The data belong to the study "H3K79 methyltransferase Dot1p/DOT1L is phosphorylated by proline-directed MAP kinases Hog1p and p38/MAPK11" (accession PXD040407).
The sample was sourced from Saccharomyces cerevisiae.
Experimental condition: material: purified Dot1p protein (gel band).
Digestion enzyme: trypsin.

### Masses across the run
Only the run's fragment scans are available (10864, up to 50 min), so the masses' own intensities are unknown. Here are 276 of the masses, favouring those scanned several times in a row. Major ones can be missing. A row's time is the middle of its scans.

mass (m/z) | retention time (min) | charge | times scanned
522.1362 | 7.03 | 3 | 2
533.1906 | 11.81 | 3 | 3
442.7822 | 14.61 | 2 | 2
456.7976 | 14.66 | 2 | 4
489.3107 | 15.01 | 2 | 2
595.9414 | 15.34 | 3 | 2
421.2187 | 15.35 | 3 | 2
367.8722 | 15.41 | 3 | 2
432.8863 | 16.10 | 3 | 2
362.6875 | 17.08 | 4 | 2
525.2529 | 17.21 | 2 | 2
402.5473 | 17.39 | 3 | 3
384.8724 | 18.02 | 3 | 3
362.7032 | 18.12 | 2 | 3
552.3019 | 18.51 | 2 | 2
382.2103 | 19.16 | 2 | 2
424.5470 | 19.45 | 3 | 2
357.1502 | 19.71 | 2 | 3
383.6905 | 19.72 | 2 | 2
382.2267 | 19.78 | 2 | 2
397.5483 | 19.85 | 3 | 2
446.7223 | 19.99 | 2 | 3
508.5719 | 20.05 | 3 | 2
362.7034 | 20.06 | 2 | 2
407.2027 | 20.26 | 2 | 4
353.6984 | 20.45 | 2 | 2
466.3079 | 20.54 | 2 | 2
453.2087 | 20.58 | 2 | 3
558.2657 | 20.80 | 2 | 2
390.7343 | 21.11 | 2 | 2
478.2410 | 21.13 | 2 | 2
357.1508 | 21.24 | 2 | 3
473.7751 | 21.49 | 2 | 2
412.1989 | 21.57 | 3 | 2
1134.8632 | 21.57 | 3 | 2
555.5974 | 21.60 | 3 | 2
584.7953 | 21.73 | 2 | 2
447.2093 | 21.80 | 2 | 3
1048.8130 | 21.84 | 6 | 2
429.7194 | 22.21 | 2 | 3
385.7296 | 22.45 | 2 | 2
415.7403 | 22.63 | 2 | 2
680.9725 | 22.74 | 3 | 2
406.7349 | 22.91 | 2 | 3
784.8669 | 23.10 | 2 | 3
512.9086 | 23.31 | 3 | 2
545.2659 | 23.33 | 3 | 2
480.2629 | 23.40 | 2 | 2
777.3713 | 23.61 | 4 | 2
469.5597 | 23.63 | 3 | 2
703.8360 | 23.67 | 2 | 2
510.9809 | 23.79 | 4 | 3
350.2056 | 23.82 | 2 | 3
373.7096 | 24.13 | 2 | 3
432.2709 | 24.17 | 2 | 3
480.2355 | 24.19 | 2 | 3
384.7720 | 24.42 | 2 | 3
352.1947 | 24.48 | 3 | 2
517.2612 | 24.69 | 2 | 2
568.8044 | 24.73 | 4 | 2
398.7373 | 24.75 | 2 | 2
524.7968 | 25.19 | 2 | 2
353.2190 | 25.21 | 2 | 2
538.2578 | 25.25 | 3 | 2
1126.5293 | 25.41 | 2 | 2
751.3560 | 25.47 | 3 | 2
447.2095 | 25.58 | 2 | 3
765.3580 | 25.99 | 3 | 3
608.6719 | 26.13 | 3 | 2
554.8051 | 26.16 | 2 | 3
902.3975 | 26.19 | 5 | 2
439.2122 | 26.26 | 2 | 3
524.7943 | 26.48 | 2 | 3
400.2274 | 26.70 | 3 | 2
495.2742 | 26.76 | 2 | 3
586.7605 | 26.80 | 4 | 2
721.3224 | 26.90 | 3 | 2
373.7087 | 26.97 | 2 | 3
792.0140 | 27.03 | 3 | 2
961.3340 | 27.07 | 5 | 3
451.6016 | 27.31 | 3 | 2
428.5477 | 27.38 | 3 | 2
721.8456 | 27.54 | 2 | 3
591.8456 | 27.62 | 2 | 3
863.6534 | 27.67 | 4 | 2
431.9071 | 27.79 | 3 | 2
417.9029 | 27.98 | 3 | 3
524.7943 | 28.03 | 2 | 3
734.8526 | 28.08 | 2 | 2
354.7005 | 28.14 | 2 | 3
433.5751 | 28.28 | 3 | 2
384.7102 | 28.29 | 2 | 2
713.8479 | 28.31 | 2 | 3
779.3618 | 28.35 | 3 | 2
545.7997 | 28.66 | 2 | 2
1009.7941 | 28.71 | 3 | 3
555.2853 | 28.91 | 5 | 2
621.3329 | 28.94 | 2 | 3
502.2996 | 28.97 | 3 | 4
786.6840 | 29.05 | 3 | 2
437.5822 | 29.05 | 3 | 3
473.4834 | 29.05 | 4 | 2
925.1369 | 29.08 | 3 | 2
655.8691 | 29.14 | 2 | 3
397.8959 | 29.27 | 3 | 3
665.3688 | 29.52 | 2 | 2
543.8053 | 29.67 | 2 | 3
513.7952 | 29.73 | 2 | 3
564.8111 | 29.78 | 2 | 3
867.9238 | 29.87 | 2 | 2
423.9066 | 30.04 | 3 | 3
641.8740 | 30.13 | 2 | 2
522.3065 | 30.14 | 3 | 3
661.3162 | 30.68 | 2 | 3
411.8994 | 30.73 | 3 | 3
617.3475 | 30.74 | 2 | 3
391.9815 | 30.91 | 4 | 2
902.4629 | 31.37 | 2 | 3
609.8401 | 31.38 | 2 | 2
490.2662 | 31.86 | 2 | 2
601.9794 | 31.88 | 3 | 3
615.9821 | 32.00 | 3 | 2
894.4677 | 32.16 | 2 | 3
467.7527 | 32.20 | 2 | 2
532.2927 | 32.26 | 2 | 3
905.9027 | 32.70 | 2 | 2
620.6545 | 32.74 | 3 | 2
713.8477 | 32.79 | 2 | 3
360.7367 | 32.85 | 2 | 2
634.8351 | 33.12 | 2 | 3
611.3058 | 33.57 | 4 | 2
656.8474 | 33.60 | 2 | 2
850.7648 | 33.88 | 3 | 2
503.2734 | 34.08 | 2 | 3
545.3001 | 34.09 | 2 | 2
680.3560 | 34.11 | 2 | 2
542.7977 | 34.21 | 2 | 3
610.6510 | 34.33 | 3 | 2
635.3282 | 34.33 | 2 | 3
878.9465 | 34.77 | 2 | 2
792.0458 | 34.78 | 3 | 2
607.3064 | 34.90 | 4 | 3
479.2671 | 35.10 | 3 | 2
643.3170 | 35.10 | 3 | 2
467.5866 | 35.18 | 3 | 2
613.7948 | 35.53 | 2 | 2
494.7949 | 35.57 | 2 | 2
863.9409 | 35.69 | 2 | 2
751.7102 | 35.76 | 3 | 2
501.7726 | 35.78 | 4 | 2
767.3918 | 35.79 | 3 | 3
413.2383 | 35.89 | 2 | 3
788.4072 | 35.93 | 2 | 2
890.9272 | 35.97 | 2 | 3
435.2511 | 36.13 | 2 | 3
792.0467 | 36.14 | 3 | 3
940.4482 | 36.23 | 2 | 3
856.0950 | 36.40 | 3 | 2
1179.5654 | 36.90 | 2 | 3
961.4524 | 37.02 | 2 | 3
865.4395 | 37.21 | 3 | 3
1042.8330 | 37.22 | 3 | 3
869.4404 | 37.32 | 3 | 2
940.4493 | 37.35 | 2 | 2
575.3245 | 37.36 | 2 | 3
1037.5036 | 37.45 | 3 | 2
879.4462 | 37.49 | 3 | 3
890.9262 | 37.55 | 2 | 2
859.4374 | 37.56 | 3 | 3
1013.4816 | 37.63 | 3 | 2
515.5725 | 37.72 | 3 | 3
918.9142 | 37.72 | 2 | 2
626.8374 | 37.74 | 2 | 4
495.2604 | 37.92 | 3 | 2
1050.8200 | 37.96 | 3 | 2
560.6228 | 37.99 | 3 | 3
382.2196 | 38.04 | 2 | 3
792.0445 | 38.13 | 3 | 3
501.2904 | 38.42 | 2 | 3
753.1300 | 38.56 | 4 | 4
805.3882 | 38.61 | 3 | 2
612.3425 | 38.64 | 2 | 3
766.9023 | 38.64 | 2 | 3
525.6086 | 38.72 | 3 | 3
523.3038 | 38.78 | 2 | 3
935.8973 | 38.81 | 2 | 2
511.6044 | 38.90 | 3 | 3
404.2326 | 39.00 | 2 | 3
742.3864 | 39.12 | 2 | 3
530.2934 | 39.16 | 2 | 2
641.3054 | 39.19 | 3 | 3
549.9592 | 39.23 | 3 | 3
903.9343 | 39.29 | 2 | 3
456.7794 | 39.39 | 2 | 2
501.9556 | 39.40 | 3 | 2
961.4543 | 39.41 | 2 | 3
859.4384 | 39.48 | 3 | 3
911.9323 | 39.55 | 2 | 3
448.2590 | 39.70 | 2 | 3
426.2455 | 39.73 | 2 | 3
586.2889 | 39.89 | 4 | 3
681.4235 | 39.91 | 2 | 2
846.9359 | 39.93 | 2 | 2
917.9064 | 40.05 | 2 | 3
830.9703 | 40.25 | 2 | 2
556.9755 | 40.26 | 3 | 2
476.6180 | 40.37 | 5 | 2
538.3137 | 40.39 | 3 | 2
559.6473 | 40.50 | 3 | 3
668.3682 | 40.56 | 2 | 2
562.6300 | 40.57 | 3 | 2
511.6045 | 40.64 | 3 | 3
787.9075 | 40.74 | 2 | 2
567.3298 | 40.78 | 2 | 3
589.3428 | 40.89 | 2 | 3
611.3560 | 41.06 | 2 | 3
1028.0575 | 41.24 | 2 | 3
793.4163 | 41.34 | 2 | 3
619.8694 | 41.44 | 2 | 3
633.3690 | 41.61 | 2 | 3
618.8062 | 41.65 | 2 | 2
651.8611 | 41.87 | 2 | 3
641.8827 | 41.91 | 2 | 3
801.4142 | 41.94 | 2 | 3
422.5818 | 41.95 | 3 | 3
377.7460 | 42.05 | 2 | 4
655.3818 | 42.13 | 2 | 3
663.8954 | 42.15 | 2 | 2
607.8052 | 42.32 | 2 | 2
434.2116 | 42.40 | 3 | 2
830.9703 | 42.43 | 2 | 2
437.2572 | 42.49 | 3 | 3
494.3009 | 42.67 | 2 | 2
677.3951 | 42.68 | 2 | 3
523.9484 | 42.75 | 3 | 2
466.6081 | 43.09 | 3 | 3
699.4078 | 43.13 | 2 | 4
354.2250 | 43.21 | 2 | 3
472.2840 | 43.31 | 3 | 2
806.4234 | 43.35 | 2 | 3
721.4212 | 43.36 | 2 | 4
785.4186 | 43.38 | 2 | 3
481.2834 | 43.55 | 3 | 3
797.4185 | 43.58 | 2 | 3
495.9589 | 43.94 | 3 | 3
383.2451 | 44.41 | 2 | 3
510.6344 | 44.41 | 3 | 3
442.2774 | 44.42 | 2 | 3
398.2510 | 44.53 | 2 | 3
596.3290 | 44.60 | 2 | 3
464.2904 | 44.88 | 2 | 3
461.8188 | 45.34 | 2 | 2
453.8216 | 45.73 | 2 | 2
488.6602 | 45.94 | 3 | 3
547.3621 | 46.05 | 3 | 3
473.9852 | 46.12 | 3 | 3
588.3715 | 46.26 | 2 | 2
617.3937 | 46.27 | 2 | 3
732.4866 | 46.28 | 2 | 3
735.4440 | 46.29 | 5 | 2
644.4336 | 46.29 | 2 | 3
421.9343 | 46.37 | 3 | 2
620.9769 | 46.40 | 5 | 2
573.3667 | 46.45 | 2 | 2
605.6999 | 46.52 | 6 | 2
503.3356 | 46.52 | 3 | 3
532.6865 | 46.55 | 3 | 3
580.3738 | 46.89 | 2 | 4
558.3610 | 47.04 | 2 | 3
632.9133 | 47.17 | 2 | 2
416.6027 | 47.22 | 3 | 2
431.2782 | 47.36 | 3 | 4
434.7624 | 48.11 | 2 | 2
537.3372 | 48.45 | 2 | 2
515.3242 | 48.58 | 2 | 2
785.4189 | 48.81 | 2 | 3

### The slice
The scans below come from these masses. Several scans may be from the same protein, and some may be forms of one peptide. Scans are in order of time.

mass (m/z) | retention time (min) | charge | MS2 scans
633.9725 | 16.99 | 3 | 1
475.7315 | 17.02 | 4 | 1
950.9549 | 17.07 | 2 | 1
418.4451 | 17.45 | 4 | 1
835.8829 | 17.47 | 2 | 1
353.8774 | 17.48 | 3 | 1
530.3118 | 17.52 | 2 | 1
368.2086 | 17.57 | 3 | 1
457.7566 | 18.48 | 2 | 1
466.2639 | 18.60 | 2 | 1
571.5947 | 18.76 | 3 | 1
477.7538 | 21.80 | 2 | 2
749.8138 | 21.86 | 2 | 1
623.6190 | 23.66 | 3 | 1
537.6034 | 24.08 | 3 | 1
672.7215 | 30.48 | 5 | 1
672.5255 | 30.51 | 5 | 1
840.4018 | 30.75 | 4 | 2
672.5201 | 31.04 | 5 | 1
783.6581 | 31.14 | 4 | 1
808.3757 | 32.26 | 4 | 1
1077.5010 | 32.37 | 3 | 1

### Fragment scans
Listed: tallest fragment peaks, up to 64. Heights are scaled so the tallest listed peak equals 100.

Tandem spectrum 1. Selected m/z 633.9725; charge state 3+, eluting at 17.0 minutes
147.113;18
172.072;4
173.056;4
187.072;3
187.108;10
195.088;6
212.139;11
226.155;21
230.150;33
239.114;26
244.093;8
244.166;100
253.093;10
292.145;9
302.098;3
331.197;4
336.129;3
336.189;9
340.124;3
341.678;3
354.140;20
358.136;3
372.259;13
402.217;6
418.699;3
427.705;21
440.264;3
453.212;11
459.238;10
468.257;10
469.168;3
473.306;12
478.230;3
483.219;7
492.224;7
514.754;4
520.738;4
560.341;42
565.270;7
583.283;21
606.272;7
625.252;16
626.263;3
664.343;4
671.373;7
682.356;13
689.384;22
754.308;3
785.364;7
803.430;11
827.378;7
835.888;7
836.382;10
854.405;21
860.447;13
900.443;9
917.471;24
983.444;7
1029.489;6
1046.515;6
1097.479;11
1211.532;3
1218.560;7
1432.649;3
Fragment matches: 147.113 [y1 +K] | 244.166 [y2 +P] | 372.259 [y3 +K] | 473.306 [y4 +T] | 560.341 [y5 +S] | 689.384 [y6 +E] | 803.430 [y7 +N] | 402.217 [y7++] | 860.447 [y8 +G] | 917.471 [y9 +G] | 459.238 [y9++] | 1046.515 [y10 +E] | 1218.560 [y12 +GD] | 1432.649 [y14 +DV] | 785.364 [y15++ +H] | 835.888 [y16++ +T] | 230.150 [b2 +TK] | 331.197 [b3 +T] | 468.257 [b4 +H] | 583.283 [b5 +D] | 292.145 [b5++] | 682.356 [b6 +V] | 341.678 [b6++] | 854.405 [b8 +GD] | 427.705 [b8++] | 983.444 [b9 +E] | 492.224 [b9++] | 520.738 [b10++ +G] | 1097.479 [b11 +G] | 1211.532 [b12 +N] | 606.272 [b12++] | 226.155 [y2-H2O] | 671.373 [y6-H2O] | 336.189 [y6-H2O++] | 900.443 [y9-NH3] | 1029.489 [y10-NH3] | 514.754 [y10-H2O++] | 827.378 [y16-NH3++] | 212.139 [b2-H2O] | 565.270 [b5-H2O] | 664.343 [b6-H2O] | 836.382 [b8-H2O] | 418.699 [b8-H2O++] | 483.219 [b9-H2O++] | 440.264 [a4] | 172.072 [int. GN] | 173.056 [int. GD] | 187.072 [int. EG] | 239.114 [int. TH] | 244.093 [int. NE] | 253.093 [int. HD] | 302.098 [int. GDE] | 336.129 [int. THD-H2O] | 354.140 [int. THD] | 358.136 [int. EGGN] | 453.212 [int. THDV]
Top hit: TKTHDVGDEGGNESTKPK, 99%
Source protein: Serine/threonine-protein kinase PTK2/STK2 (PTK2, P47116)

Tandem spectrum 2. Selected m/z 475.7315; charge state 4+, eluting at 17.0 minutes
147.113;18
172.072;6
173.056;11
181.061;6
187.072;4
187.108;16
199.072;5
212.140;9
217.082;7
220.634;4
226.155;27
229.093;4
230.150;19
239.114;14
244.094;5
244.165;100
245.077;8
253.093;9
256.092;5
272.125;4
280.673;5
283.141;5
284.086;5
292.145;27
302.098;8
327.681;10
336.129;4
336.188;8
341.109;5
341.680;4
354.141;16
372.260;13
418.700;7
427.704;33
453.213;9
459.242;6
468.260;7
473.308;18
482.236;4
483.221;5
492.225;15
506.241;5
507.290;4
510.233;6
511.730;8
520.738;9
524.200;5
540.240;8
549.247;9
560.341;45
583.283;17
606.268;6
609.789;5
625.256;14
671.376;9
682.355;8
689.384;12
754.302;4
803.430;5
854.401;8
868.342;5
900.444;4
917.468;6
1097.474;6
The same neutral mass as scan 1, at another charge and at about the same time. Shared peaks include scan 1's y2, y3, y4, y5, y6, y7, y9 and y9++.
Fragment matches: 147.113 [y1 +K] | 244.165 [y2 +P] | 372.260 [y3 +K] | 473.308 [y4 +T] | 560.341 [y5 +S] | 280.673 [y5++] | 689.384 [y6 +E] | 803.430 [y7 +N] | 917.468 [y9 +GG] | 459.242 [y9++] | 609.789 [y12++ +GDE] | 230.150 [b2 +TK] | 468.260 [b4 +TH] | 583.283 [b5 +D] | 292.145 [b5++] | 682.355 [b6 +V] | 341.680 [b6++] | 854.401 [b8 +GD] | 427.704 [b8++] | 492.225 [b9++ +E] | 520.738 [b10++ +G] | 549.247 [b11++ +G] | 606.268 [b12++ +N] | 226.155 [y2-H2O] | 671.376 [y6-H2O] | 336.188 [y6-H2O++] | 900.444 [y9-NH3] | 212.140 [b2-H2O] | 283.141 [b5-H2O++] | 418.700 [b8-H2O++] | 483.221 [b9-H2O++] | 511.730 [b10-H2O++] | 540.240 [b11-H2O++] | 172.072 [int. GN] | 173.056 [int. GD] | 187.072 [int. EG] | 199.072 [int. ES-H2O] | 217.082 [int. ES] | 229.093 [int. GGN] | 239.114 [int. TH] | 244.094 [int. NE] | 245.077 [int. DE] | 253.093 [int. HD] | 272.125 [int. DVG] | 284.086 [int. GDE-H2O] | 302.098 [int. GDE] | 336.129 [int. THD-H2O] | 354.141 [int. THD] | 453.213 [int. THDV] | 482.236 [int. KTHD]
Top hit: TKTHDVGDEGGNESTKPK, 99%
Source protein: Serine/threonine-protein kinase PTK2/STK2 (PTK2, P47116)

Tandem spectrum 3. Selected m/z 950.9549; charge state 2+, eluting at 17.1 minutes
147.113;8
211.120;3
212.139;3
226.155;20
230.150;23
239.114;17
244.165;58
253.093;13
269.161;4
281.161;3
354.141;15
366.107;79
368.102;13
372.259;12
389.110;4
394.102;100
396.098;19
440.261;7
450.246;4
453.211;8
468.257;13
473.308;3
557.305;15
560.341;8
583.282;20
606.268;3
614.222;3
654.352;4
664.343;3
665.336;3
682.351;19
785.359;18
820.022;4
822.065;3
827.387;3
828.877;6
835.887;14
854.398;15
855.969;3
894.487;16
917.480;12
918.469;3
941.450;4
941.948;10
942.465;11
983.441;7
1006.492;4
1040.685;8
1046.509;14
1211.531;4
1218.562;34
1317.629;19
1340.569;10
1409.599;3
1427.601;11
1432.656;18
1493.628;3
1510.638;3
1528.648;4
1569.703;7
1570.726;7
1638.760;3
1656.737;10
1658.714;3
Fragment matches: 147.113 [y1 +K] | 244.165 [y2 +P] | 372.259 [y3 +K] | 473.308 [y4 +T] | 560.341 [y5 +S] | 1046.509 [y10] | 1218.562 [y12 +GD] | 1317.629 [y13 +V] | 1432.656 [y14 +D] | 1569.703 [y15 +H] | 785.359 [y15++] | 835.887 [y16++ +T] | 230.150 [b2 +TK] | 468.257 [b4 +TH] | 583.282 [b5 +D] | 682.351 [b6 +V] | 854.398 [b8 +GD] | 983.441 [b9 +E] | 1211.531 [b12 +GGN] | 606.268 [b12++] | 1340.569 [b13 +E] | 1427.601 [b14 +S] | 1528.648 [b15 +T] | 1656.737 [b16 +K] | 828.877 [b16++] | 226.155 [y2-H2O] | 212.139 [b2-H2O] | 450.246 [b4-H2O] | 664.343 [b6-H2O] | 1409.599 [b14-H2O] | 1510.638 [b15-H2O] | 440.261 [a4] | 654.352 [a6] | 941.450 [prec-H2O++] | 941.948 [prec-NH3++] | 211.120 [int. TH-CO] | 239.114 [int. TH] | 253.093 [int. HD] | 354.141 [int. THD] | 453.211 [int. THDV]
Top hit: TKTHDVGDEGGNESTKPK isolated at M+1, 99%
Source protein: Serine/threonine-protein kinase PTK2/STK2 (PTK2, P47116)

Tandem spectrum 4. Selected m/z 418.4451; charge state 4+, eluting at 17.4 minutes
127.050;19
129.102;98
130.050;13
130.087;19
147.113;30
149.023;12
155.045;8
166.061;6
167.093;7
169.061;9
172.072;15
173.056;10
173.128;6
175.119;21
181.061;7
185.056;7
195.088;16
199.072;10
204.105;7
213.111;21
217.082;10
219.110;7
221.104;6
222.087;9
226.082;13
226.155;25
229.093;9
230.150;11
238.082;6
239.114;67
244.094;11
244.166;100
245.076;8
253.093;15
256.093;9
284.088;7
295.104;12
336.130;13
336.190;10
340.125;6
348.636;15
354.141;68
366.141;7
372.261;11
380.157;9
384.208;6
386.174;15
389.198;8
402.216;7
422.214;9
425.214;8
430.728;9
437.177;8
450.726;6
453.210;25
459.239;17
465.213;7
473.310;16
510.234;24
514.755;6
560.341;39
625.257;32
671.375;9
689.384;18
Relative to scan 1, the neutral mass is about 229.14 Da lighter. The peaks in common include that scan's y1, y2, y3, y4, y5, y6, y7++ and y9++. Shifted by that mass: that scan's b4 to 239.114 (b2 here), b5 to 354.141 (b3 here), b6 to 453.210 (b4 here), b8 to 625.257 (b6 here).
Fragment matches: 147.113 [y1 +K] | 244.166 [y2 +P] | 372.261 [y3 +K] | 473.310 [y4 +T] | 560.341 [y5 +S] | 689.384 [y6 +E] | 402.216 [y7++ +N] | 430.728 [y8++ +G] | 459.239 [y9++ +G] | 239.114 [b2 +TH] | 354.141 [b3 +D] | 453.210 [b4 +V] | 510.234 [b5 +G] | 625.257 [b6 +D] | 129.102 [y1-H2O] | 130.087 [y1-NH3] | 226.155 [y2-H2O] | 671.375 [y6-H2O] | 336.190 [y6-H2O++] | 422.214 [y8-NH3++] | 450.726 [y9-NH3++] | 514.755 [y10-H2O++] | 221.104 [b2-H2O] | 336.130 [b3-H2O] | 425.214 [a4] | 172.072 [int. GN] | 173.056 [int. GD] | 199.072 [int. ES-H2O] | 217.082 [int. ES] | 226.082 [int. NE-H2O] | 229.093 [int. GGN] | 230.150 [int. TK] | 244.094 [int. NE] | 245.076 [int. DE] | 253.093 [int. HD]
Top hit: THDVGDEGGNESTKPK, 99%
Source protein: Serine/threonine-protein kinase PTK2/STK2 (PTK2, P47116)

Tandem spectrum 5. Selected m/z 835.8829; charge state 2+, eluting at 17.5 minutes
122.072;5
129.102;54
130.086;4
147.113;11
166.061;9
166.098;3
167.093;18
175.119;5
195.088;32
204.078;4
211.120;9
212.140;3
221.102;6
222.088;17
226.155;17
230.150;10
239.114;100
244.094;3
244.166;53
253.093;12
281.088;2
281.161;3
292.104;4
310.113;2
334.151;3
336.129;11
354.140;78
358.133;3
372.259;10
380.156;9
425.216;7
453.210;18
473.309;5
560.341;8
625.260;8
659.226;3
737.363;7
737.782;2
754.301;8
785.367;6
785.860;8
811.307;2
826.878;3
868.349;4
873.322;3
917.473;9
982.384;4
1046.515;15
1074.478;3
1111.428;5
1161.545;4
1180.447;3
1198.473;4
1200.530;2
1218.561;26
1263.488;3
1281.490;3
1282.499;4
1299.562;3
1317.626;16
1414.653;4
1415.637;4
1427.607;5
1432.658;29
Same neutral mass as scan 4, at another charge and at about the same time. The peaks in common include that scan's b3, b4, b6, y1, y2, y3, y4 and y5.
Fragment matches: 147.113 [y1 +K] | 244.166 [y2 +P] | 372.259 [y3 +K] | 473.309 [y4 +T] | 560.341 [y5 +S] | 917.473 [y9] | 1046.515 [y10 +E] | 1161.545 [y11 +D] | 1218.561 [y12 +G] | 1317.626 [y13 +V] | 1432.658 [y14 +D] | 785.367 [y15++ +H] | 239.114 [b2 +TH] | 354.140 [b3 +D] | 453.210 [b4 +V] | 625.260 [b6 +GD] | 754.301 [b7 +E] | 868.349 [b9 +GG] | 982.384 [b10 +N] | 1111.428 [b11 +E] | 1198.473 [b12 +S] | 1427.607 [b14 +TK] | 129.102 [y1-H2O] | 130.086 [y1-NH3] | 226.155 [y2-H2O] | 1414.653 [y14-H2O] | 1415.637 [y14-NH3] | 221.102 [b2-H2O] | 336.129 [b3-H2O] | 1180.447 [b12-H2O] | 1281.490 [b13-H2O] | 1282.499 [b13-NH3] | 211.120 [a2] | 425.216 [a4] | 826.878 [prec-H2O++] | 212.140 [int. TK-H2O] | 230.150 [int. TK] | 244.094 [int. NE] | 253.093 [int. HD]
Top hit: THDVGDEGGNESTKPK, 99%
Source protein: Serine/threonine-protein kinase PTK2/STK2 (PTK2, P47116)

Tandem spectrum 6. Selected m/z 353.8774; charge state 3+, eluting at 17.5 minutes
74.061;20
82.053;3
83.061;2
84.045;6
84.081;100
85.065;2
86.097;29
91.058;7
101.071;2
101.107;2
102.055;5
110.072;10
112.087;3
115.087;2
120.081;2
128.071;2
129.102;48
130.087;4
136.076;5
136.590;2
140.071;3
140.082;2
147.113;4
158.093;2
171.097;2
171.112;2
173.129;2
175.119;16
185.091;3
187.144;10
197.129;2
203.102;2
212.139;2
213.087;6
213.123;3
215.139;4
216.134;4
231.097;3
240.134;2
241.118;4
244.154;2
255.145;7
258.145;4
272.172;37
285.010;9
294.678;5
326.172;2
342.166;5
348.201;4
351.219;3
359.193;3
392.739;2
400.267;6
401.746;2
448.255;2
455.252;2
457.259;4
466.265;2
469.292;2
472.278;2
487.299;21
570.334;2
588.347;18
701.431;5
Fragment matches: 175.119 [y1 +R] | 272.172 [y2 +P] | 136.590 [y2++] | 400.267 [y3 +K] | 487.299 [y4 +S] | 244.154 [y4++] | 588.347 [y5 +T] | 294.678 [y5++] | 701.431 [y6 +L] | 351.219 [y6++] | 401.746 [y7++ +T] | 466.265 [y8++ +E] | 258.145 [b2 +KE] | 359.193 [b3 +T] | 472.278 [b4 +L] | 158.093 [y1-NH3] | 255.145 [y2-NH3] | 469.292 [y4-H2O] | 570.334 [y5-H2O] | 392.739 [y7-H2O++] | 457.259 [y8-H2O++] | 240.134 [b2-H2O] | 241.118 [b2-NH3] | 342.166 [b3-NH3] | 171.097 [b3-H2O++] | 455.252 [b4-NH3] | 101.107 [a1] | 348.201 [prec-NH3+++] | 187.144 [int. TL-CO] | 197.129 [int. TL-H2O] | 203.102 [int. ET-CO] | 213.087 [int. ET-H2O] | 215.139 [int. TL] | 216.134 [int. SK] | 231.097 [int. ET] | 74.061 [Imm-T] | 84.045 [Imm-E-H2O] | 84.081 [Imm-K-NH3] | 86.097 [Imm-L/I] | 102.055 [Imm-E] | 112.087 [Imm-R-NH3]
Top hit: KETLTSKPR, 99%
Source protein: Serine/threonine-protein kinase PTK2/STK2 (PTK2, P47116)

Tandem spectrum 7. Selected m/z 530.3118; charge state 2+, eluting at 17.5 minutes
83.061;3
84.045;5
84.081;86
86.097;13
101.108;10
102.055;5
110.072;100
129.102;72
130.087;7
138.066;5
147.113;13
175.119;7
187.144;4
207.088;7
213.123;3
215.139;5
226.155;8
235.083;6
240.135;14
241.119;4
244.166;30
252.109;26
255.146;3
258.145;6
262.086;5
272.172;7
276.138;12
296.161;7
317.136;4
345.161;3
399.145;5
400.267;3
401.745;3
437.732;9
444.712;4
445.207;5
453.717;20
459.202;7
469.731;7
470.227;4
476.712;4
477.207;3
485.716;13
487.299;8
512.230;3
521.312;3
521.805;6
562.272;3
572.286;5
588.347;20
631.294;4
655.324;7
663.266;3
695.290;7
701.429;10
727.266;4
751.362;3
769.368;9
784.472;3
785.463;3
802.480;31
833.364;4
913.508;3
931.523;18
Same neutral mass as scan 6, in a different charge state and at about the same time. The peaks in common include scan 6's b2, y1, y2, y3, y4, y5, y6 and y7++.
Fragment matches: 175.119 [y1 +R] | 272.172 [y2 +P] | 400.267 [y3 +K] | 487.299 [y4 +S] | 588.347 [y5 +T] | 701.429 [y6 +L] | 802.480 [y7 +T] | 401.745 [y7++] | 931.523 [y8 +E] | 258.145 [b2 +KE] | 255.146 [y2-NH3] | 784.472 [y7-H2O] | 913.508 [y8-H2O] | 240.135 [b2-H2O] | 241.119 [b2-NH3] | 101.108 [a1] | 521.312 [prec-H2O++] | 84.045 [Imm-E-H2O] | 84.081 [Imm-K-NH3] | 86.097 [Imm-L/I] | 102.055 [Imm-E]
Top hit: KETLTSKPR, 99%
Source protein: Serine/threonine-protein kinase PTK2/STK2 (PTK2, P47116)

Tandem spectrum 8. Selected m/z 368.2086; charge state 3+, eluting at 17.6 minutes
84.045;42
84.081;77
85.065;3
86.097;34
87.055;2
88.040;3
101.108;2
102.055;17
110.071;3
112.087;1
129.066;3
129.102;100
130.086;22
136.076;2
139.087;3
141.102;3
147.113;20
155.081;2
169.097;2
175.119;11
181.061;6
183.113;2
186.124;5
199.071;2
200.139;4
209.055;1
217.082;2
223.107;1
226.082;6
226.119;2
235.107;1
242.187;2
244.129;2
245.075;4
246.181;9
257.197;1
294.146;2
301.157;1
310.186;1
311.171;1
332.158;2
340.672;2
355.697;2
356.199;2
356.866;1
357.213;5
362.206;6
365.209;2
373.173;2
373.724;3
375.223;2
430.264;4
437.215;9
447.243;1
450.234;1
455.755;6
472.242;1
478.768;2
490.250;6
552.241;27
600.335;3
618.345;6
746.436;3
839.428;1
Fragment matches: 147.113 [y1 +K] | 246.181 [y2 +V] | 375.223 [y3 +E] | 490.250 [y4 +D] | 618.345 [y5 +K] | 746.436 [y6 +K] | 373.724 [y6++] | 430.264 [y7++ +L] | 129.102 [y1-H2O] | 130.086 [y1-NH3] | 357.213 [y3-H2O] | 472.242 [y4-H2O] | 600.335 [y5-H2O] | 365.209 [y6-NH3++] | 478.768 [y8-NH3++] | 226.082 [b2-H2O] | 355.697 [b6-H2O++] | 839.428 [b7-H2O] | 102.055 [a1] | 362.206 [prec-H2O+++] | 373.173 [int. KDE] | 84.045 [Imm-E-H2O] | 84.081 [Imm-K-NH3] | 86.097 [Imm-L/I] | 87.055 [Imm-N] | 88.040 [Imm-D] | 101.108 [Imm-K]
Top hit: ENLKKDEVK, 99%
Source protein: Serine/threonine-protein kinase PTK2/STK2 (PTK2, P47116)

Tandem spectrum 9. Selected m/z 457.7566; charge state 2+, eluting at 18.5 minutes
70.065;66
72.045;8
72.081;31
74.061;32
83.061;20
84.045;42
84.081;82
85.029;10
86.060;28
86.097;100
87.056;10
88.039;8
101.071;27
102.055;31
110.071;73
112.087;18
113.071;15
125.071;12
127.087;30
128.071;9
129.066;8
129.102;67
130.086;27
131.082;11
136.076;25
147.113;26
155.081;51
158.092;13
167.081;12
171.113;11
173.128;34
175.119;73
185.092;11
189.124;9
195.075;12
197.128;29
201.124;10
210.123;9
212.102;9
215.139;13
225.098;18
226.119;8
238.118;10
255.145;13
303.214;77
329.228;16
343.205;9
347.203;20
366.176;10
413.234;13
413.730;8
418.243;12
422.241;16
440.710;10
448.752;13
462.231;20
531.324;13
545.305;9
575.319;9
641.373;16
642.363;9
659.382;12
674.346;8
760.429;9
Fragment matches: 175.119 [y1 +R] | 303.214 [y2 +K] | 418.243 [y3 +D] | 531.324 [y4 +L] | 659.382 [y5 +Q] | 760.429 [y6 +T] | 155.081 [b2 +(+26)-AG] | 158.092 [y1-NH3] | 641.373 [y5-H2O] | 238.118 [b3-H2O] | 366.176 [b4-H2O] | 70.065 [a1] | 127.087 [a2] | 448.752 [prec-H2O++] | 74.061 [Imm-T] | 84.045 [Imm-Q-NH3] | 84.081 [Imm-K-NH3] | 86.097 [Imm-L/I] | 88.039 [Imm-D] | 101.071 [Imm-Q] | 112.087 [Imm-R-NH3]
Top hit: (+26)-AGTQLDKR, 70%
Source protein: Serine/threonine-protein kinase PTK2/STK2 (PTK2, P47116), if the peptide is right

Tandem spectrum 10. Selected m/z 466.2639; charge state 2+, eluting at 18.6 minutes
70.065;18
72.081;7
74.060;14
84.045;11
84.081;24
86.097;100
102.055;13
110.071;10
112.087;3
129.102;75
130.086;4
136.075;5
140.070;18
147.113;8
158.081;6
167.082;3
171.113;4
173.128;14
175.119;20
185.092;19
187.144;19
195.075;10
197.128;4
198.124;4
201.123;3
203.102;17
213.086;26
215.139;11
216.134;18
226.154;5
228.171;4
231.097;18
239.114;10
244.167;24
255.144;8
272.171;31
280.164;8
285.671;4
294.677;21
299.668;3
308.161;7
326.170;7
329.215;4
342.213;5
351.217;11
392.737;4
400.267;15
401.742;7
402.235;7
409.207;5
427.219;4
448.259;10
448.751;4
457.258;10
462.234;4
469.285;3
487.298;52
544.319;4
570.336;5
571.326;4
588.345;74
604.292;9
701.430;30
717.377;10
Compared with scan 7, the neutral mass is about 128.10 Da lighter. The peaks in common include scan 7's y1, y2, y3, y4, y5, y6 and y7++.
Fragment matches: 175.119 [y1 +R] | 272.171 [y2 +P] | 400.267 [y3 +K] | 487.298 [y4 +S] | 588.345 [y5 +T] | 294.677 [y5++] | 701.430 [y6 +L] | 351.217 [y6++] | 401.742 [y7++ +T] | 231.097 [b2 +ET] | 255.144 [y2-NH3] | 469.285 [y4-H2O] | 570.336 [y5-H2O] | 285.671 [y5-H2O++] | 342.213 [y6-H2O++] | 392.737 [y7-H2O++] | 213.086 [b2-H2O] | 326.170 [b3-H2O] | 427.219 [b4-H2O] | 102.055 [a1] | 203.102 [a2] | 457.258 [prec-H2O++] | 187.144 [int. TL-CO] | 197.128 [int. TL-H2O] | 198.124 [int. SK-H2O] | 215.139 [int. TL] | 216.134 [int. SK] | 226.154 [int. KP] | 70.065 [Imm-P] | 74.060 [Imm-T] | 84.045 [Imm-E-H2O] | 84.081 [Imm-K-NH3] | 86.097 [Imm-L/I] | 112.087 [Imm-R-NH3]
Top hit: ETLTSKPR, 99%
Source protein: Serine/threonine-protein kinase PTK2/STK2 (PTK2, P47116)

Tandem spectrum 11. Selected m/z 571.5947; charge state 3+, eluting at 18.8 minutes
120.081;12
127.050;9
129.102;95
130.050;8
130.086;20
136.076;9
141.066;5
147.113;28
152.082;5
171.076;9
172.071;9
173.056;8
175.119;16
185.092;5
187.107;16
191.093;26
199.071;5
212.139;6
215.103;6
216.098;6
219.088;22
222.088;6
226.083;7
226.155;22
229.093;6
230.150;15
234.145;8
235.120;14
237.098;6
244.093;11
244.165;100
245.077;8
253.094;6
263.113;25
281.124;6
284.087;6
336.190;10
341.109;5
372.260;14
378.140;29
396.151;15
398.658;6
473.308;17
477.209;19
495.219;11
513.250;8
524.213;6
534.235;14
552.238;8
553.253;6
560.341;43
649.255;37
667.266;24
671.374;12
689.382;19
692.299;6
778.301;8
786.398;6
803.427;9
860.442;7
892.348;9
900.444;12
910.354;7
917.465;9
Compared with scan 4, this peptide measures about 42.01 Da heavier. Shared peaks include scan 4's y1, y2, y3, y4, y5 and y6. Moved by the same mass: that scan's b2 to 281.124, b3 to 396.151, b4 to 495.219, b5 to 552.238, b6 to 667.266.
Fragment matches: 147.113 [y1 +K] | 244.165 [y2 +P] | 372.260 [y3 +K] | 473.308 [y4 +T] | 560.341 [y5 +S] | 689.382 [y6 +E] | 803.427 [y7 +N] | 860.442 [y8 +G] | 917.465 [y9 +G] | 281.124 [b2 +(ac)-TH] | 141.066 [b2++] | 396.151 [b3 +D] | 495.219 [b4 +V] | 552.238 [b5 +G] | 667.266 [b6 +D] | 398.658 [b7++ +E] | 910.354 [b9 +GG] | 129.102 [y1-H2O] | 130.086 [y1-NH3] | 226.155 [y2-H2O] | 671.374 [y6-H2O] | 336.190 [y6-H2O++] | 786.398 [y7-NH3] | 900.444 [y9-NH3] | 263.113 [b2-H2O] | 378.140 [b3-H2O] | 477.209 [b4-H2O] | 534.235 [b5-H2O] | 649.255 [b6-H2O] | 778.301 [b7-H2O] | 892.348 [b9-H2O] | 172.071 [int. GN] | 173.056 [int. GD] | 187.107 [int. DV-CO] | 212.139 [int. TK-H2O] | 215.103 [int. DV] | 216.098 [int. NE-CO] | 226.083 [int. NE-H2O] | 229.093 [int. GGN] | 230.150 [int. TK] | 244.093 [int. NE] | 245.077 [int. DE] | 253.094 [int. HD]
Top hit: (ac)-THDVGDEGGNESTKPK, 90%
Source protein: Serine/threonine-protein kinase PTK2/STK2 (PTK2, P47116)

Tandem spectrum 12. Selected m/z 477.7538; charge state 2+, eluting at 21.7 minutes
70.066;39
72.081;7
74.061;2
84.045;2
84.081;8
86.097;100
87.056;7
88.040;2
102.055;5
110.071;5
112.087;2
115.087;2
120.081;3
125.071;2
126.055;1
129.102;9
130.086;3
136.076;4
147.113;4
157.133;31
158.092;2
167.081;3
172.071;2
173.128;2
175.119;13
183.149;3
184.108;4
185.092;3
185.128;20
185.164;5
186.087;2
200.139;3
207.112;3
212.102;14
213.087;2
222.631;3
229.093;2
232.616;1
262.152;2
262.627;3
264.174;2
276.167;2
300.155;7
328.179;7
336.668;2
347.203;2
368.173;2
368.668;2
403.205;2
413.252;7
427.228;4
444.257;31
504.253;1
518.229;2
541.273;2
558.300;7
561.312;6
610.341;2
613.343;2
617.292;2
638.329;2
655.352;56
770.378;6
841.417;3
Fragment matches: 175.119 [y1 +R] | 276.167 [y2 +T] | 347.203 [y3 +A] | 444.257 [y4 +P] | 222.631 [y4++] | 558.300 [y5 +N] | 655.352 [y6 +P] | 328.179 [y6++] | 770.378 [y7 +D] | 841.417 [y8 +A] | 185.128 [b2 +LA] | 300.155 [b3 +D] | 158.092 [y1-NH3] | 427.228 [y4-NH3] | 541.273 [y5-NH3] | 638.329 [y6-NH3] | 157.133 [a2] | 184.108 [int. PN-CO] | 185.092 [int. DP-CO] | 212.102 [int. PN] | 213.087 [int. DP] | 70.066 [Imm-P] | 74.061 [Imm-T] | 86.097 [Imm-L/I] | 87.056 [Imm-N] | 88.040 [Imm-D] | 112.087 [Imm-R-NH3]
Top hit: LADPNPATR, 99%
Source protein: Serine/threonine-protein kinase PTK2/STK2 (PTK2, P47116)

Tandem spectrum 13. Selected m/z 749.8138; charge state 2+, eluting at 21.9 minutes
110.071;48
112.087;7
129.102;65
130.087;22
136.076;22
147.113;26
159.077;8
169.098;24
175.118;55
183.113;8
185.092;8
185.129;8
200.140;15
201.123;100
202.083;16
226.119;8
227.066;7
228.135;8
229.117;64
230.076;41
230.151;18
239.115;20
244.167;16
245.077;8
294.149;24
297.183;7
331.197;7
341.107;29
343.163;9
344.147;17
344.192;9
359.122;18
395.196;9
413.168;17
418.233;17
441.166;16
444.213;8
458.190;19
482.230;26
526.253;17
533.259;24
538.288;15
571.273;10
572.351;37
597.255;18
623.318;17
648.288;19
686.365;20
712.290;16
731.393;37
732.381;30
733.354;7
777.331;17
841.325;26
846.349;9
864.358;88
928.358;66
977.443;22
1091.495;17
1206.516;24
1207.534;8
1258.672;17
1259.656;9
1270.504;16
Fragment matches: 147.113 [y1 +K] | 294.149 [y2 +M(ox)] | 395.196 [y3 +T] | 482.230 [y4 +S] | 597.255 [y5 +D] | 712.290 [y6 +D] | 841.325 [y7 +E] | 928.358 [y8 +S] | 1270.504 [y11 +DNL] | 229.117 [b2 +VE] | 344.147 [b3 +D] | 458.190 [b4 +N] | 571.273 [b5 +L] | 129.102 [y1-H2O] | 130.087 [y1-NH3] | 230.151 [y2-CH4SO] | 331.197 [y3-CH4SO] | 418.233 [y4-CH4SO] | 533.259 [y5-CH4SO] | 648.288 [y6-CH4SO] | 777.331 [y7-CH4SO] | 864.358 [y8-CH4SO] | 977.443 [y9-CH4SO] | 1091.495 [y10-CH4SO] | 1206.516 [y11-CH4SO] | 441.166 [b4-NH3] | 201.123 [a2] | 341.107 [int. EDN-H2O] | 343.163 [int. DNL] | 359.122 [int. EDN] | 444.213 [int. NLSE]
Top hit: VEDNLSEDDSTM(ox)K, 99%
Source protein: Serine/threonine-protein kinase PTK2/STK2 (PTK2, P47116)

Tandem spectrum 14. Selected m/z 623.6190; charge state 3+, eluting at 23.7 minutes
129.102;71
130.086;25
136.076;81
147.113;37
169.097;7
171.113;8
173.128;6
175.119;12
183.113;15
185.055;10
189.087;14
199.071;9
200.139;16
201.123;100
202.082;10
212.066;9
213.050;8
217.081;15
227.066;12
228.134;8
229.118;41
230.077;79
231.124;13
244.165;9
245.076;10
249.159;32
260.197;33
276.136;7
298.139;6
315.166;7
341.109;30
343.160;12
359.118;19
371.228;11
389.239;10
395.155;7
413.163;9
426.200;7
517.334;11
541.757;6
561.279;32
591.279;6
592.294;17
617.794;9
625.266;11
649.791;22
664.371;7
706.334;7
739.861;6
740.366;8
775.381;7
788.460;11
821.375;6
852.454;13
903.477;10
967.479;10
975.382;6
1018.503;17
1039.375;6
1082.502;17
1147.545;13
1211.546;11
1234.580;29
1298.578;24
Against scan 13, the neutral mass is about 370.22 Da heavier. Recurring here: scan 13's b2 and y1. Shifted by that mass: that scan's y2 to 664.371 (y5 here), y4 to 852.454 (y7 here), y5 to 967.479 (y8 here), y6 to 1082.502 (y9 here), y7 to 1211.546 (y10 here).
Fragment matches: 147.113 [y1 +K] | 260.197 [y2 +L] | 389.239 [y3 +E] | 517.334 [y4 +K] | 664.371 [y5 +M(ox)] | 852.454 [y7 +ST] | 967.479 [y8 +D] | 1082.502 [y9 +D] | 541.757 [y9++] | 1211.546 [y10 +E] | 1298.578 [y11 +S] | 649.791 [y11++] | 706.334 [y12++ +L] | 229.118 [b2 +VE] | 129.102 [y1-H2O] | 130.086 [y1-NH3] | 371.228 [y3-H2O] | 903.477 [y8-CH4SO] | 1018.503 [y9-CH4SO] | 1147.545 [y10-CH4SO] | 1234.580 [y11-CH4SO] | 617.794 [y11-CH4SO++] | 201.123 [a2] | 315.166 [int. NLS] | 341.109 [int. EDN-H2O] | 343.160 [int. DNL] | 359.118 [int. EDN]
Top hit: VEDNLSEDDSTM(ox)KELK, 99%
Source protein: Serine/threonine-protein kinase PTK2/STK2 (PTK2, P47116)

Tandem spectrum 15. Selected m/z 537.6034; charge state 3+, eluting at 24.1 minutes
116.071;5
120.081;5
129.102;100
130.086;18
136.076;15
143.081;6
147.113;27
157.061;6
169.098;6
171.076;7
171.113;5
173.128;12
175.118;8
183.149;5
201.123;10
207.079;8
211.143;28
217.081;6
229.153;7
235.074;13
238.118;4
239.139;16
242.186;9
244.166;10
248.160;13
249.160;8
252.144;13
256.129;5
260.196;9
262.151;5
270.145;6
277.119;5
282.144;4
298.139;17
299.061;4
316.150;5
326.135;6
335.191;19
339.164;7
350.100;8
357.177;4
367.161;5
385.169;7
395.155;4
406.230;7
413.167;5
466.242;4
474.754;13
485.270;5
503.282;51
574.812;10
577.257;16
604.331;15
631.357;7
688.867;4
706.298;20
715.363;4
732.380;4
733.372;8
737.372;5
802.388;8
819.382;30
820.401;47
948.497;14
Fragment matches: 147.113 [y1 +K] | 248.160 [y2 +T] | 335.191 [y3 +S] | 406.230 [y4 +A] | 503.282 [y5 +P] | 252.144 [y5++] | 604.331 [y6 +T] | 733.372 [y7 +E] | 820.401 [y8 +S] | 948.497 [y9 +K] | 474.754 [y9++] | 574.812 [y11++ +SL] | 631.357 [y12++ +L] | 688.867 [y13++ +D] | 732.380 [y14++ +S] | 235.074 [b2 +M(ox)S] | 350.100 [b3 +D] | 129.102 [y1-H2O] | 130.086 [y1-NH3] | 116.071 [y2-NH3++] | 485.270 [y5-H2O] | 715.363 [y7-H2O] | 802.388 [y8-H2O] | 466.242 [y9-NH3++] | 171.076 [b2-CH4SO] | 207.079 [a2] | 169.098 [int. PA] | 173.128 [int. LS-CO] | 201.123 [int. LS] | 217.081 [int. SE] | 238.118 [int. PAS-H2O] | 242.186 [int. LK] | 256.129 [int. PAS] | 270.145 [int. TPA] | 298.139 [int. SDL-H2O] | 316.150 [int. SDL] | 357.177 [int. TPAS]
Top hit: M(ox)SDLSLKSETPASTK, 99%
Source protein: Serine/threonine-protein kinase PTK2/STK2 (PTK2, P47116)

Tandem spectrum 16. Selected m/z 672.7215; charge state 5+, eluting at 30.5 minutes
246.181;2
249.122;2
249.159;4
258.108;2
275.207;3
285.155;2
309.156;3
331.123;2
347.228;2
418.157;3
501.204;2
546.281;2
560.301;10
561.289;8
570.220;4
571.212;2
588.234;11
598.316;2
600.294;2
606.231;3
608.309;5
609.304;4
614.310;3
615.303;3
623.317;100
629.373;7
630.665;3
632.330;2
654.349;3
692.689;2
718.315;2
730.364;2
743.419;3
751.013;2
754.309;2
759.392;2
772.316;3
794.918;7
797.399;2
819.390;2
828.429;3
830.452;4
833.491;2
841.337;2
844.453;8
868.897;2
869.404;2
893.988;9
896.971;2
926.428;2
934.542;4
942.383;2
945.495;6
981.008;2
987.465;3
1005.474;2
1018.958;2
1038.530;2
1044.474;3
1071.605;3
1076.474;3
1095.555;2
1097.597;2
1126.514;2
Fragment matches: 275.207 [y2 +KK] | 833.491 [y7] | 934.542 [y8 +T] | 1071.605 [y9 +H] | 828.429 [y14++] | 896.971 [y15++ +H] | 598.316 [y15+++] | 945.495 [y16++ +P] | 630.665 [y16+++] | 981.008 [y17++ +A] | 654.349 [y17+++] | 1038.530 [y18++ +D] | 692.689 [y18+++] | 759.392 [y20+++ +SL] | 797.399 [y21+++ +N] | 606.231 [b6] | 258.108 [b3-H2O] | 588.234 [b6-H2O]
Top hit: STSTNDFSENSLDAPHDQEVIHTSNPFLKK isolated at M+1, 85% / STSTNDFSEN(deam)SLDAPHDQEVIHTSNPFLKK, 5%
Source protein: Serine/threonine-protein kinase PTK2/STK2 (PTK2, P47116)

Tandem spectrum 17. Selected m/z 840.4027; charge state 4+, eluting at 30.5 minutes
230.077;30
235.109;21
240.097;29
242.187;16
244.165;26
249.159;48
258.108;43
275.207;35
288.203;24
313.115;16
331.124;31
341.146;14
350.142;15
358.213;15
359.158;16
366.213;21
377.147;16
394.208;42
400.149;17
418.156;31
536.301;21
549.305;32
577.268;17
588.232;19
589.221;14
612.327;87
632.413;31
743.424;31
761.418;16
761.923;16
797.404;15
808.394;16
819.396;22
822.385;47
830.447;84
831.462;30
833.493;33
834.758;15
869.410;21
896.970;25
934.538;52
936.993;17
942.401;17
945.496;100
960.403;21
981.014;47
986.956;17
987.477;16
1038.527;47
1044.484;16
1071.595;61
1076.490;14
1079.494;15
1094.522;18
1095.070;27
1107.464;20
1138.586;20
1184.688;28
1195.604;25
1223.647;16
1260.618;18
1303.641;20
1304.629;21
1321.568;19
Fragment matches: 275.207 [y2 +KK] | 632.413 [y5 +PFL] | 833.493 [y7 +SN] | 934.538 [y8 +T] | 1071.595 [y9 +H] | 536.301 [y9++] | 1184.688 [y10 +I] | 896.970 [y15++] | 945.496 [y16++ +P] | 981.014 [y17++ +A] | 1038.527 [y18++ +D] | 1095.070 [y19++ +L] | 1138.586 [y20++ +S] | 1195.604 [y21++ +N] | 797.404 [y21+++] | 1303.641 [y23++ +SE] | 761.923 [y13-H2O++] | 258.108 [b3-H2O] | 359.158 [b4-H2O] | 588.232 [b6-H2O] | 230.077 [int. ND] | 235.109 [int. FS] | 242.187 [int. LK] | 313.115 [int. TND-H2O] | 331.124 [int. TND] | 358.213 [int. PFL] | 377.147 [int. NDF] | 418.156 [int. STND]
Top hit: STSTNDFSENSLDAPHDQEVIHTSNPFLKK, 90%
Source protein: Serine/threonine-protein kinase PTK2/STK2 (PTK2, P47116)

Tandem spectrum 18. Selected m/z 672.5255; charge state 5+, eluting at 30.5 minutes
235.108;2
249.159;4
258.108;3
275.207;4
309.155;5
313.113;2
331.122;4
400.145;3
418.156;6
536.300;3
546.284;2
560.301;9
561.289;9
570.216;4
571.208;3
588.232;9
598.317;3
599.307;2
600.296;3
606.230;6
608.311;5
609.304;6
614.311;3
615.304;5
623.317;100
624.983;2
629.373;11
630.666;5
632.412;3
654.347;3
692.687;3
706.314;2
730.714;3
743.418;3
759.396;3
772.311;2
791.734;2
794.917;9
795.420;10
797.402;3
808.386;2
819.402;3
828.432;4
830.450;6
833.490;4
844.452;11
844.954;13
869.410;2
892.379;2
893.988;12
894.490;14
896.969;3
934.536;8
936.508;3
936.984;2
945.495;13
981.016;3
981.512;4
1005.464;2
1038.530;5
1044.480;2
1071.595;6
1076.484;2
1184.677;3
Same neutral mass as scan 17, in a different charge state and at about the same time. Recurring here: that scan's y9, y9++, y10, y15++, y16++, y17++, y18++ and y21+++.
Fragment matches: 275.207 [y2 +KK] | 632.412 [y5 +PFL] | 833.490 [y7 +SN] | 934.536 [y8 +T] | 1071.595 [y9 +H] | 536.300 [y9++] | 1184.677 [y10 +I] | 828.432 [y14++] | 896.969 [y15++ +H] | 598.317 [y15+++] | 945.495 [y16++ +P] | 630.666 [y16+++] | 981.016 [y17++ +A] | 654.347 [y17+++] | 1038.530 [y18++ +D] | 692.687 [y18+++] | 759.396 [y20+++ +SL] | 797.402 [y21+++ +N] | 606.230 [b6] | 936.984 [y16-NH3++] | 258.108 [b3-H2O] | 588.232 [b6-H2O] | 313.113 [int. TND-H2O] | 331.122 [int. TND] | 418.156 [int. STND] | 706.314 [int. PHDQEV] | 981.512 [y17++ isotope]
Top hit: STSTNDFSENSLDAPHDQEVIHTSNPFLKK, 90%
Source protein: Serine/threonine-protein kinase PTK2/STK2 (PTK2, P47116)

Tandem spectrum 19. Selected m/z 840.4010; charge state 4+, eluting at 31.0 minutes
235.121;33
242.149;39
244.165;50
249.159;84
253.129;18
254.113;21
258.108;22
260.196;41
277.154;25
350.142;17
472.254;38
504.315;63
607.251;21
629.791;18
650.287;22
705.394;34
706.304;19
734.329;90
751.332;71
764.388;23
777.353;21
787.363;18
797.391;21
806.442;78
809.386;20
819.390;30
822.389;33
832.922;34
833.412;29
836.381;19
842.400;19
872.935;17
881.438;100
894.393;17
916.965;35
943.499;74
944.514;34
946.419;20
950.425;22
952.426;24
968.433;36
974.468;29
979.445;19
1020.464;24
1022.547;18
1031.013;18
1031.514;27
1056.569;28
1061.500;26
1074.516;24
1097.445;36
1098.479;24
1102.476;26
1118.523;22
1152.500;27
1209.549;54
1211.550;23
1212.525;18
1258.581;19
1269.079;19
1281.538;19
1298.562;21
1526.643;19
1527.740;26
Fragment matches: 260.196 [y2 +LK] | 504.315 [y4 +PF] | 705.394 [y6 +SN] | 806.442 [y7 +T] | 943.499 [y8 +H] | 472.254 [y8++] | 1056.569 [y9 +I] | 764.388 [y13++] | 832.922 [y14++ +H] | 881.438 [y15++ +P] | 916.965 [y16++ +A] | 974.468 [y17++ +D] | 1031.013 [y18++ +L] | 734.329 [b7] | 968.433 [b9 +FS] | 1298.562 [b12 +ENS] | 1526.643 [b14 +LD] | 1102.476 [b20++] | 952.426 [b26+++] | 872.935 [y15-NH3++] | 950.425 [b9-H2O] | 1281.538 [b12-NH3] | 258.108 [int. QE] | 350.142 [int. PHD] | 1031.514 [y18++ isotope]
Top hit: KSTSTNDFSENSLDAPHDQEVIHTSNPFLK, 99%
Source protein: Serine/threonine-protein kinase PTK2/STK2 (PTK2, P47116)

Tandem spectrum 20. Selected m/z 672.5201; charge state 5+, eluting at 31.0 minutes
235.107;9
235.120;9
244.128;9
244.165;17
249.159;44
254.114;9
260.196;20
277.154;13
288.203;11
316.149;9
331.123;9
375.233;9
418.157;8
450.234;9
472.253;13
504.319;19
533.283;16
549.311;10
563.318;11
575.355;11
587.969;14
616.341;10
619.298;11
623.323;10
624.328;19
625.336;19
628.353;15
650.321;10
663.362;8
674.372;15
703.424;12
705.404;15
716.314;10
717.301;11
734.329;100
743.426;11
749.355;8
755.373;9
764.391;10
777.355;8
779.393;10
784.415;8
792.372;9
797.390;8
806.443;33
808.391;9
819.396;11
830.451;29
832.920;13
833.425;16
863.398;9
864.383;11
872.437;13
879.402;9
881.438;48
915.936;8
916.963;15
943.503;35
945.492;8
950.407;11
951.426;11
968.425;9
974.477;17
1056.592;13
The same neutral mass as scan 19, in a different charge state and at about the same time. The peaks in common include that scan's y8, y8++, y9, y13++, y14++, y15++, y16++ and y17++.
Fragment matches: 260.196 [y2 +LK] | 504.319 [y4 +PF] | 705.404 [y6 +SN] | 806.443 [y7 +T] | 943.503 [y8 +H] | 472.253 [y8++] | 1056.592 [y9 +I] | 764.391 [y13++] | 832.920 [y14++ +H] | 881.438 [y15++ +P] | 587.969 [y15+++] | 916.963 [y16++ +A] | 974.477 [y17++ +D] | 619.298 [b6] | 734.329 [b7 +D] | 968.425 [b9 +FS] | 872.437 [y15-H2O++] | 244.128 [b5-H2O++] | 716.314 [b7-H2O] | 717.301 [b7-NH3] | 863.398 [b8-H2O] | 864.383 [b8-NH3] | 950.407 [b9-H2O] | 235.107 [int. FS] | 235.120 [int. PH] | 316.149 [int. SLD] | 331.123 [int. TND] | 418.157 [int. STND] | 833.425 [y14++ isotope]
Top hit: KSTSTNDFSENSLDAPHDQEVIHTSNPFLK, 90%
Source protein: Serine/threonine-protein kinase PTK2/STK2 (PTK2, P47116)

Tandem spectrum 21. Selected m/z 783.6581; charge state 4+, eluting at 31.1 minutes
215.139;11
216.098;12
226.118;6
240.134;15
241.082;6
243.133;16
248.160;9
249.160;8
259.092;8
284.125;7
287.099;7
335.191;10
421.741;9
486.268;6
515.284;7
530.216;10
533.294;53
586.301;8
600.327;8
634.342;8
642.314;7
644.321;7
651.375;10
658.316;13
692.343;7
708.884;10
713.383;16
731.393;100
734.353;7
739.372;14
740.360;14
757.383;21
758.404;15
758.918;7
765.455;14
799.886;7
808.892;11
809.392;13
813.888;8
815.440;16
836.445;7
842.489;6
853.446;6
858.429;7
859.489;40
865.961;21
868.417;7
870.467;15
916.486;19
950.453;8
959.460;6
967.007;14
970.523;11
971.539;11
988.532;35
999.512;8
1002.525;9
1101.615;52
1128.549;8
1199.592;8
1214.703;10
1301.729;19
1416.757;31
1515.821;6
Fragment matches: 248.160 [y2 +TK] | 335.191 [y3 +S] | 533.294 [y5 +PT] | 634.342 [y6 +T] | 731.393 [y7 +P] | 859.489 [y8 +K] | 988.532 [y9 +E] | 1101.615 [y10 +L] | 1214.703 [y11 +I] | 1301.729 [y12 +S] | 651.375 [y12++] | 1416.757 [y13 +D] | 708.884 [y13++] | 1515.821 [y14 +V] | 815.440 [y15++ +N] | 865.961 [y16++ +T] | 916.486 [y17++ +T] | 967.007 [y18++ +T] | 1002.525 [y19++ +A] | 287.099 [b3 +NGD] | 530.216 [b5 +KD] | 658.316 [b6 +K] | 757.383 [b7 +V] | 870.467 [b8 +I] | 999.512 [b9 +E] | 1128.549 [b10 +E] | 1199.592 [b11 +A] | 808.892 [b15++] | 858.429 [b16++ +V] | 959.460 [b18++ +DS] | 515.284 [y5-H2O] | 713.383 [y7-H2O] | 970.523 [y9-H2O] | 739.372 [b7-H2O] | 740.360 [b7-NH3] | 853.446 [b8-NH3] | 642.314 [b12-NH3++] | 692.343 [b13-H2O++] | 799.886 [b15-H2O++] | 950.453 [b18-H2O++] | 215.139 [int. IE-CO] | 216.098 [int. TN] | 241.082 [int. EE-H2O] | 243.133 [int. IE] | 259.092 [int. EE] | 809.392 [b15++ isotope]
Top hit: NGDKDKVIEEATTTNVDSILEKPTPTSTK, 90%
Source protein: Serine/threonine-protein kinase PTK2/STK2 (PTK2, P47116)

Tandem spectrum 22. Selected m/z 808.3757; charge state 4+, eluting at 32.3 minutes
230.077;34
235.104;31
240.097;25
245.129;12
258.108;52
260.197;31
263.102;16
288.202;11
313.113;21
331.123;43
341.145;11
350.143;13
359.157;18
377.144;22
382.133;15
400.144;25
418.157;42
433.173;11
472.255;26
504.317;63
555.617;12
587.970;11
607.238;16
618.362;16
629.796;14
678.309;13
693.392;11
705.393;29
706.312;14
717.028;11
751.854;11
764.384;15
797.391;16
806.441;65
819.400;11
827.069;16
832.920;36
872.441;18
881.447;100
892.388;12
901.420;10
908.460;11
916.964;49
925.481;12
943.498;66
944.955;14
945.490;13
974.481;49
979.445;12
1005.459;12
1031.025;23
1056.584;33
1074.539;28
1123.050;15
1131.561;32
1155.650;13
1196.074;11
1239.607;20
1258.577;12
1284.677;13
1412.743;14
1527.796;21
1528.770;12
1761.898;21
Against scan 20, the neutral mass is about 128.09 Da lighter. The peaks in common include scan 20's y8++, y9, y13++, y14++, y15++, y15+++, y16++ and y17++.
Fragment matches: 260.197 [y2 +LK] | 504.317 [y4 +PF] | 618.362 [y5 +N] | 705.393 [y6 +S] | 806.441 [y7 +T] | 943.498 [y8 +H] | 472.255 [y8++] | 1056.584 [y9 +I] | 1155.650 [y10 +V] | 1412.743 [y12 +QE] | 1527.796 [y13 +D] | 764.384 [y13++] | 832.920 [y14++ +H] | 555.617 [y14+++] | 1761.898 [y15 +P] | 881.447 [y15++] | 587.970 [y15+++] | 916.964 [y16++ +A] | 974.481 [y17++ +D] | 1031.025 [y18++ +L] | 1074.539 [y19++ +S] | 1131.561 [y20++ +N] | 1196.074 [y21++ +E] | 1239.607 [y22++ +S] | 925.481 [y8-H2O] | 872.441 [y15-H2O++] | 908.460 [y16-NH3++] | 1123.050 [y20-NH3++] | 258.108 [b3-H2O] | 359.157 [b4-H2O] | 230.077 [int. ND] | 245.129 [int. PF] | 263.102 [int. DF] | 313.113 [int. TND-H2O] | 331.123 [int. TND] | 350.143 [int. PHD] | 377.144 [int. NDF] | 418.157 [int. STND] | 706.312 [int. PHDQEV]
Top hit: STSTNDFSENSLDAPHDQEVIHTSNPFLK, 99%
Source protein: Serine/threonine-protein kinase PTK2/STK2 (PTK2, P47116)

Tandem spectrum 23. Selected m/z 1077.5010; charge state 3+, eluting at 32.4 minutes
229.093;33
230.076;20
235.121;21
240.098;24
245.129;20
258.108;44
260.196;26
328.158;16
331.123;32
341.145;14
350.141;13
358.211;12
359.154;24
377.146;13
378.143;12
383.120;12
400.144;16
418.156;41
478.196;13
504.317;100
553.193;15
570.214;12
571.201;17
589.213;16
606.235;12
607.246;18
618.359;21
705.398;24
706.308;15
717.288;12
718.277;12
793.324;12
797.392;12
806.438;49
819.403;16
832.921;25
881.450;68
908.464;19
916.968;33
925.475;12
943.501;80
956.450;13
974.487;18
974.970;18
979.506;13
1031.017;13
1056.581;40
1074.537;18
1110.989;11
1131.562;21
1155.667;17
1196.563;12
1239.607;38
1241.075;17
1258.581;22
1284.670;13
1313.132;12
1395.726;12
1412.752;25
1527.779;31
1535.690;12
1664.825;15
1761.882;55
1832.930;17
The same neutral mass as scan 22, at another charge and at about the same time. Shared peaks include scan 22's y15, y15++, y16++, y17++, y18++, y19++, y20++ and y22++.
Fragment matches: 260.196 [y2 +LK] | 504.317 [y4 +PF] | 618.359 [y5 +N] | 705.398 [y6 +S] | 806.438 [y7 +T] | 943.501 [y8 +H] | 1056.581 [y9 +I] | 1412.752 [y12 +QEV] | 1527.779 [y13 +D] | 1664.825 [y14 +H] | 832.921 [y14++] | 1761.882 [y15 +P] | 881.450 [y15++] | 1832.930 [y16 +A] | 916.968 [y16++] | 974.487 [y17++ +D] | 1031.017 [y18++ +L] | 1074.537 [y19++ +S] | 1131.562 [y20++ +N] | 1239.607 [y22++ +SE] | 1313.132 [y23++ +F] | 606.235 [b6] | 1395.726 [y12-NH3] | 908.464 [y16-NH3++] | 258.108 [b3-H2O] | 359.154 [b4-H2O] | 589.213 [b6-NH3] | 230.076 [int. ND] | 235.121 [int. PH] | 245.129 [int. PF] | 331.123 [int. TND] | 358.211 [int. PFL] | 377.146 [int. NDF] | 418.156 [int. STND] | 478.196 [int. TNDF] | 607.246 [int. PHDQE]
Top hit: STSTNDFSENSLDAPHDQEVIHTSNPFLK, 99%
Source protein: Serine/threonine-protein kinase PTK2/STK2 (PTK2, P47116)

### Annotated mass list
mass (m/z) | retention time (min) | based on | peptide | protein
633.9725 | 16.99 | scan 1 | TKTHDVGDEGGNESTKPK | PTK2
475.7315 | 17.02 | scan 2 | TKTHDVGDEGGNESTKPK | PTK2
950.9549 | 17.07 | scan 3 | TKTHDVGDEGGNESTKPK isolated at M+1 | PTK2
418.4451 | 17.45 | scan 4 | THDVGDEGGNESTKPK | PTK2
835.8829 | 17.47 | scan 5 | THDVGDEGGNESTKPK | PTK2
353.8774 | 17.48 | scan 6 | KETLTSKPR | PTK2
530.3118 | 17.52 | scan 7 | KETLTSKPR | PTK2
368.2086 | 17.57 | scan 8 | ENLKKDEVK | PTK2
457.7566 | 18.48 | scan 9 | (+26)-AGTQLDKR (uncertain) | PTK2, if the peptide is right
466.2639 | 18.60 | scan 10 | ETLTSKPR | PTK2
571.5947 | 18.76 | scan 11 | (ac)-THDVGDEGGNESTKPK | PTK2
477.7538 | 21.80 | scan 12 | LADPNPATR | PTK2
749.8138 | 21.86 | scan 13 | VEDNLSEDDSTM(ox)K | PTK2
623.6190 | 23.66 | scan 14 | VEDNLSEDDSTM(ox)KELK | PTK2
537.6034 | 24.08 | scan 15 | M(ox)SDLSLKSETPASTK | PTK2
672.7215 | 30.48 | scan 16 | STSTNDFSENSLDAPHDQEVIHTSNPFLKK isolated at M+1 | PTK2
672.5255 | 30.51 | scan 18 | STSTNDFSENSLDAPHDQEVIHTSNPFLKK | PTK2
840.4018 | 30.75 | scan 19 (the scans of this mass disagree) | KSTSTNDFSENSLDAPHDQEVIHTSNPFLK | PTK2
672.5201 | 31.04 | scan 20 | KSTSTNDFSENSLDAPHDQEVIHTSNPFLK | PTK2
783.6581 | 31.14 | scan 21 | NGDKDKVIEEATTTNVDSILEKPTPTSTK | PTK2
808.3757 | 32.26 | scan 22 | STSTNDFSENSLDAPHDQEVIHTSNPFLK | PTK2
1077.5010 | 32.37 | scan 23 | STSTNDFSENSLDAPHDQEVIHTSNPFLK | PTK2

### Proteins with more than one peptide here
- Scans 1, 2, 3, 4, 5, 6, 7, 8, 10, 11, 12, 13, 14, 15, 16, 17, 18, 19, 20, 21, 22 and 23: 13 peptides of Serine/threonine-protein kinase PTK2/STK2 (PTK2, P47116). These scans cover residues 542-550, 584-622, 645-662, 668-721 and 751-765 of its 818 residues. Scan 9 may belong here too.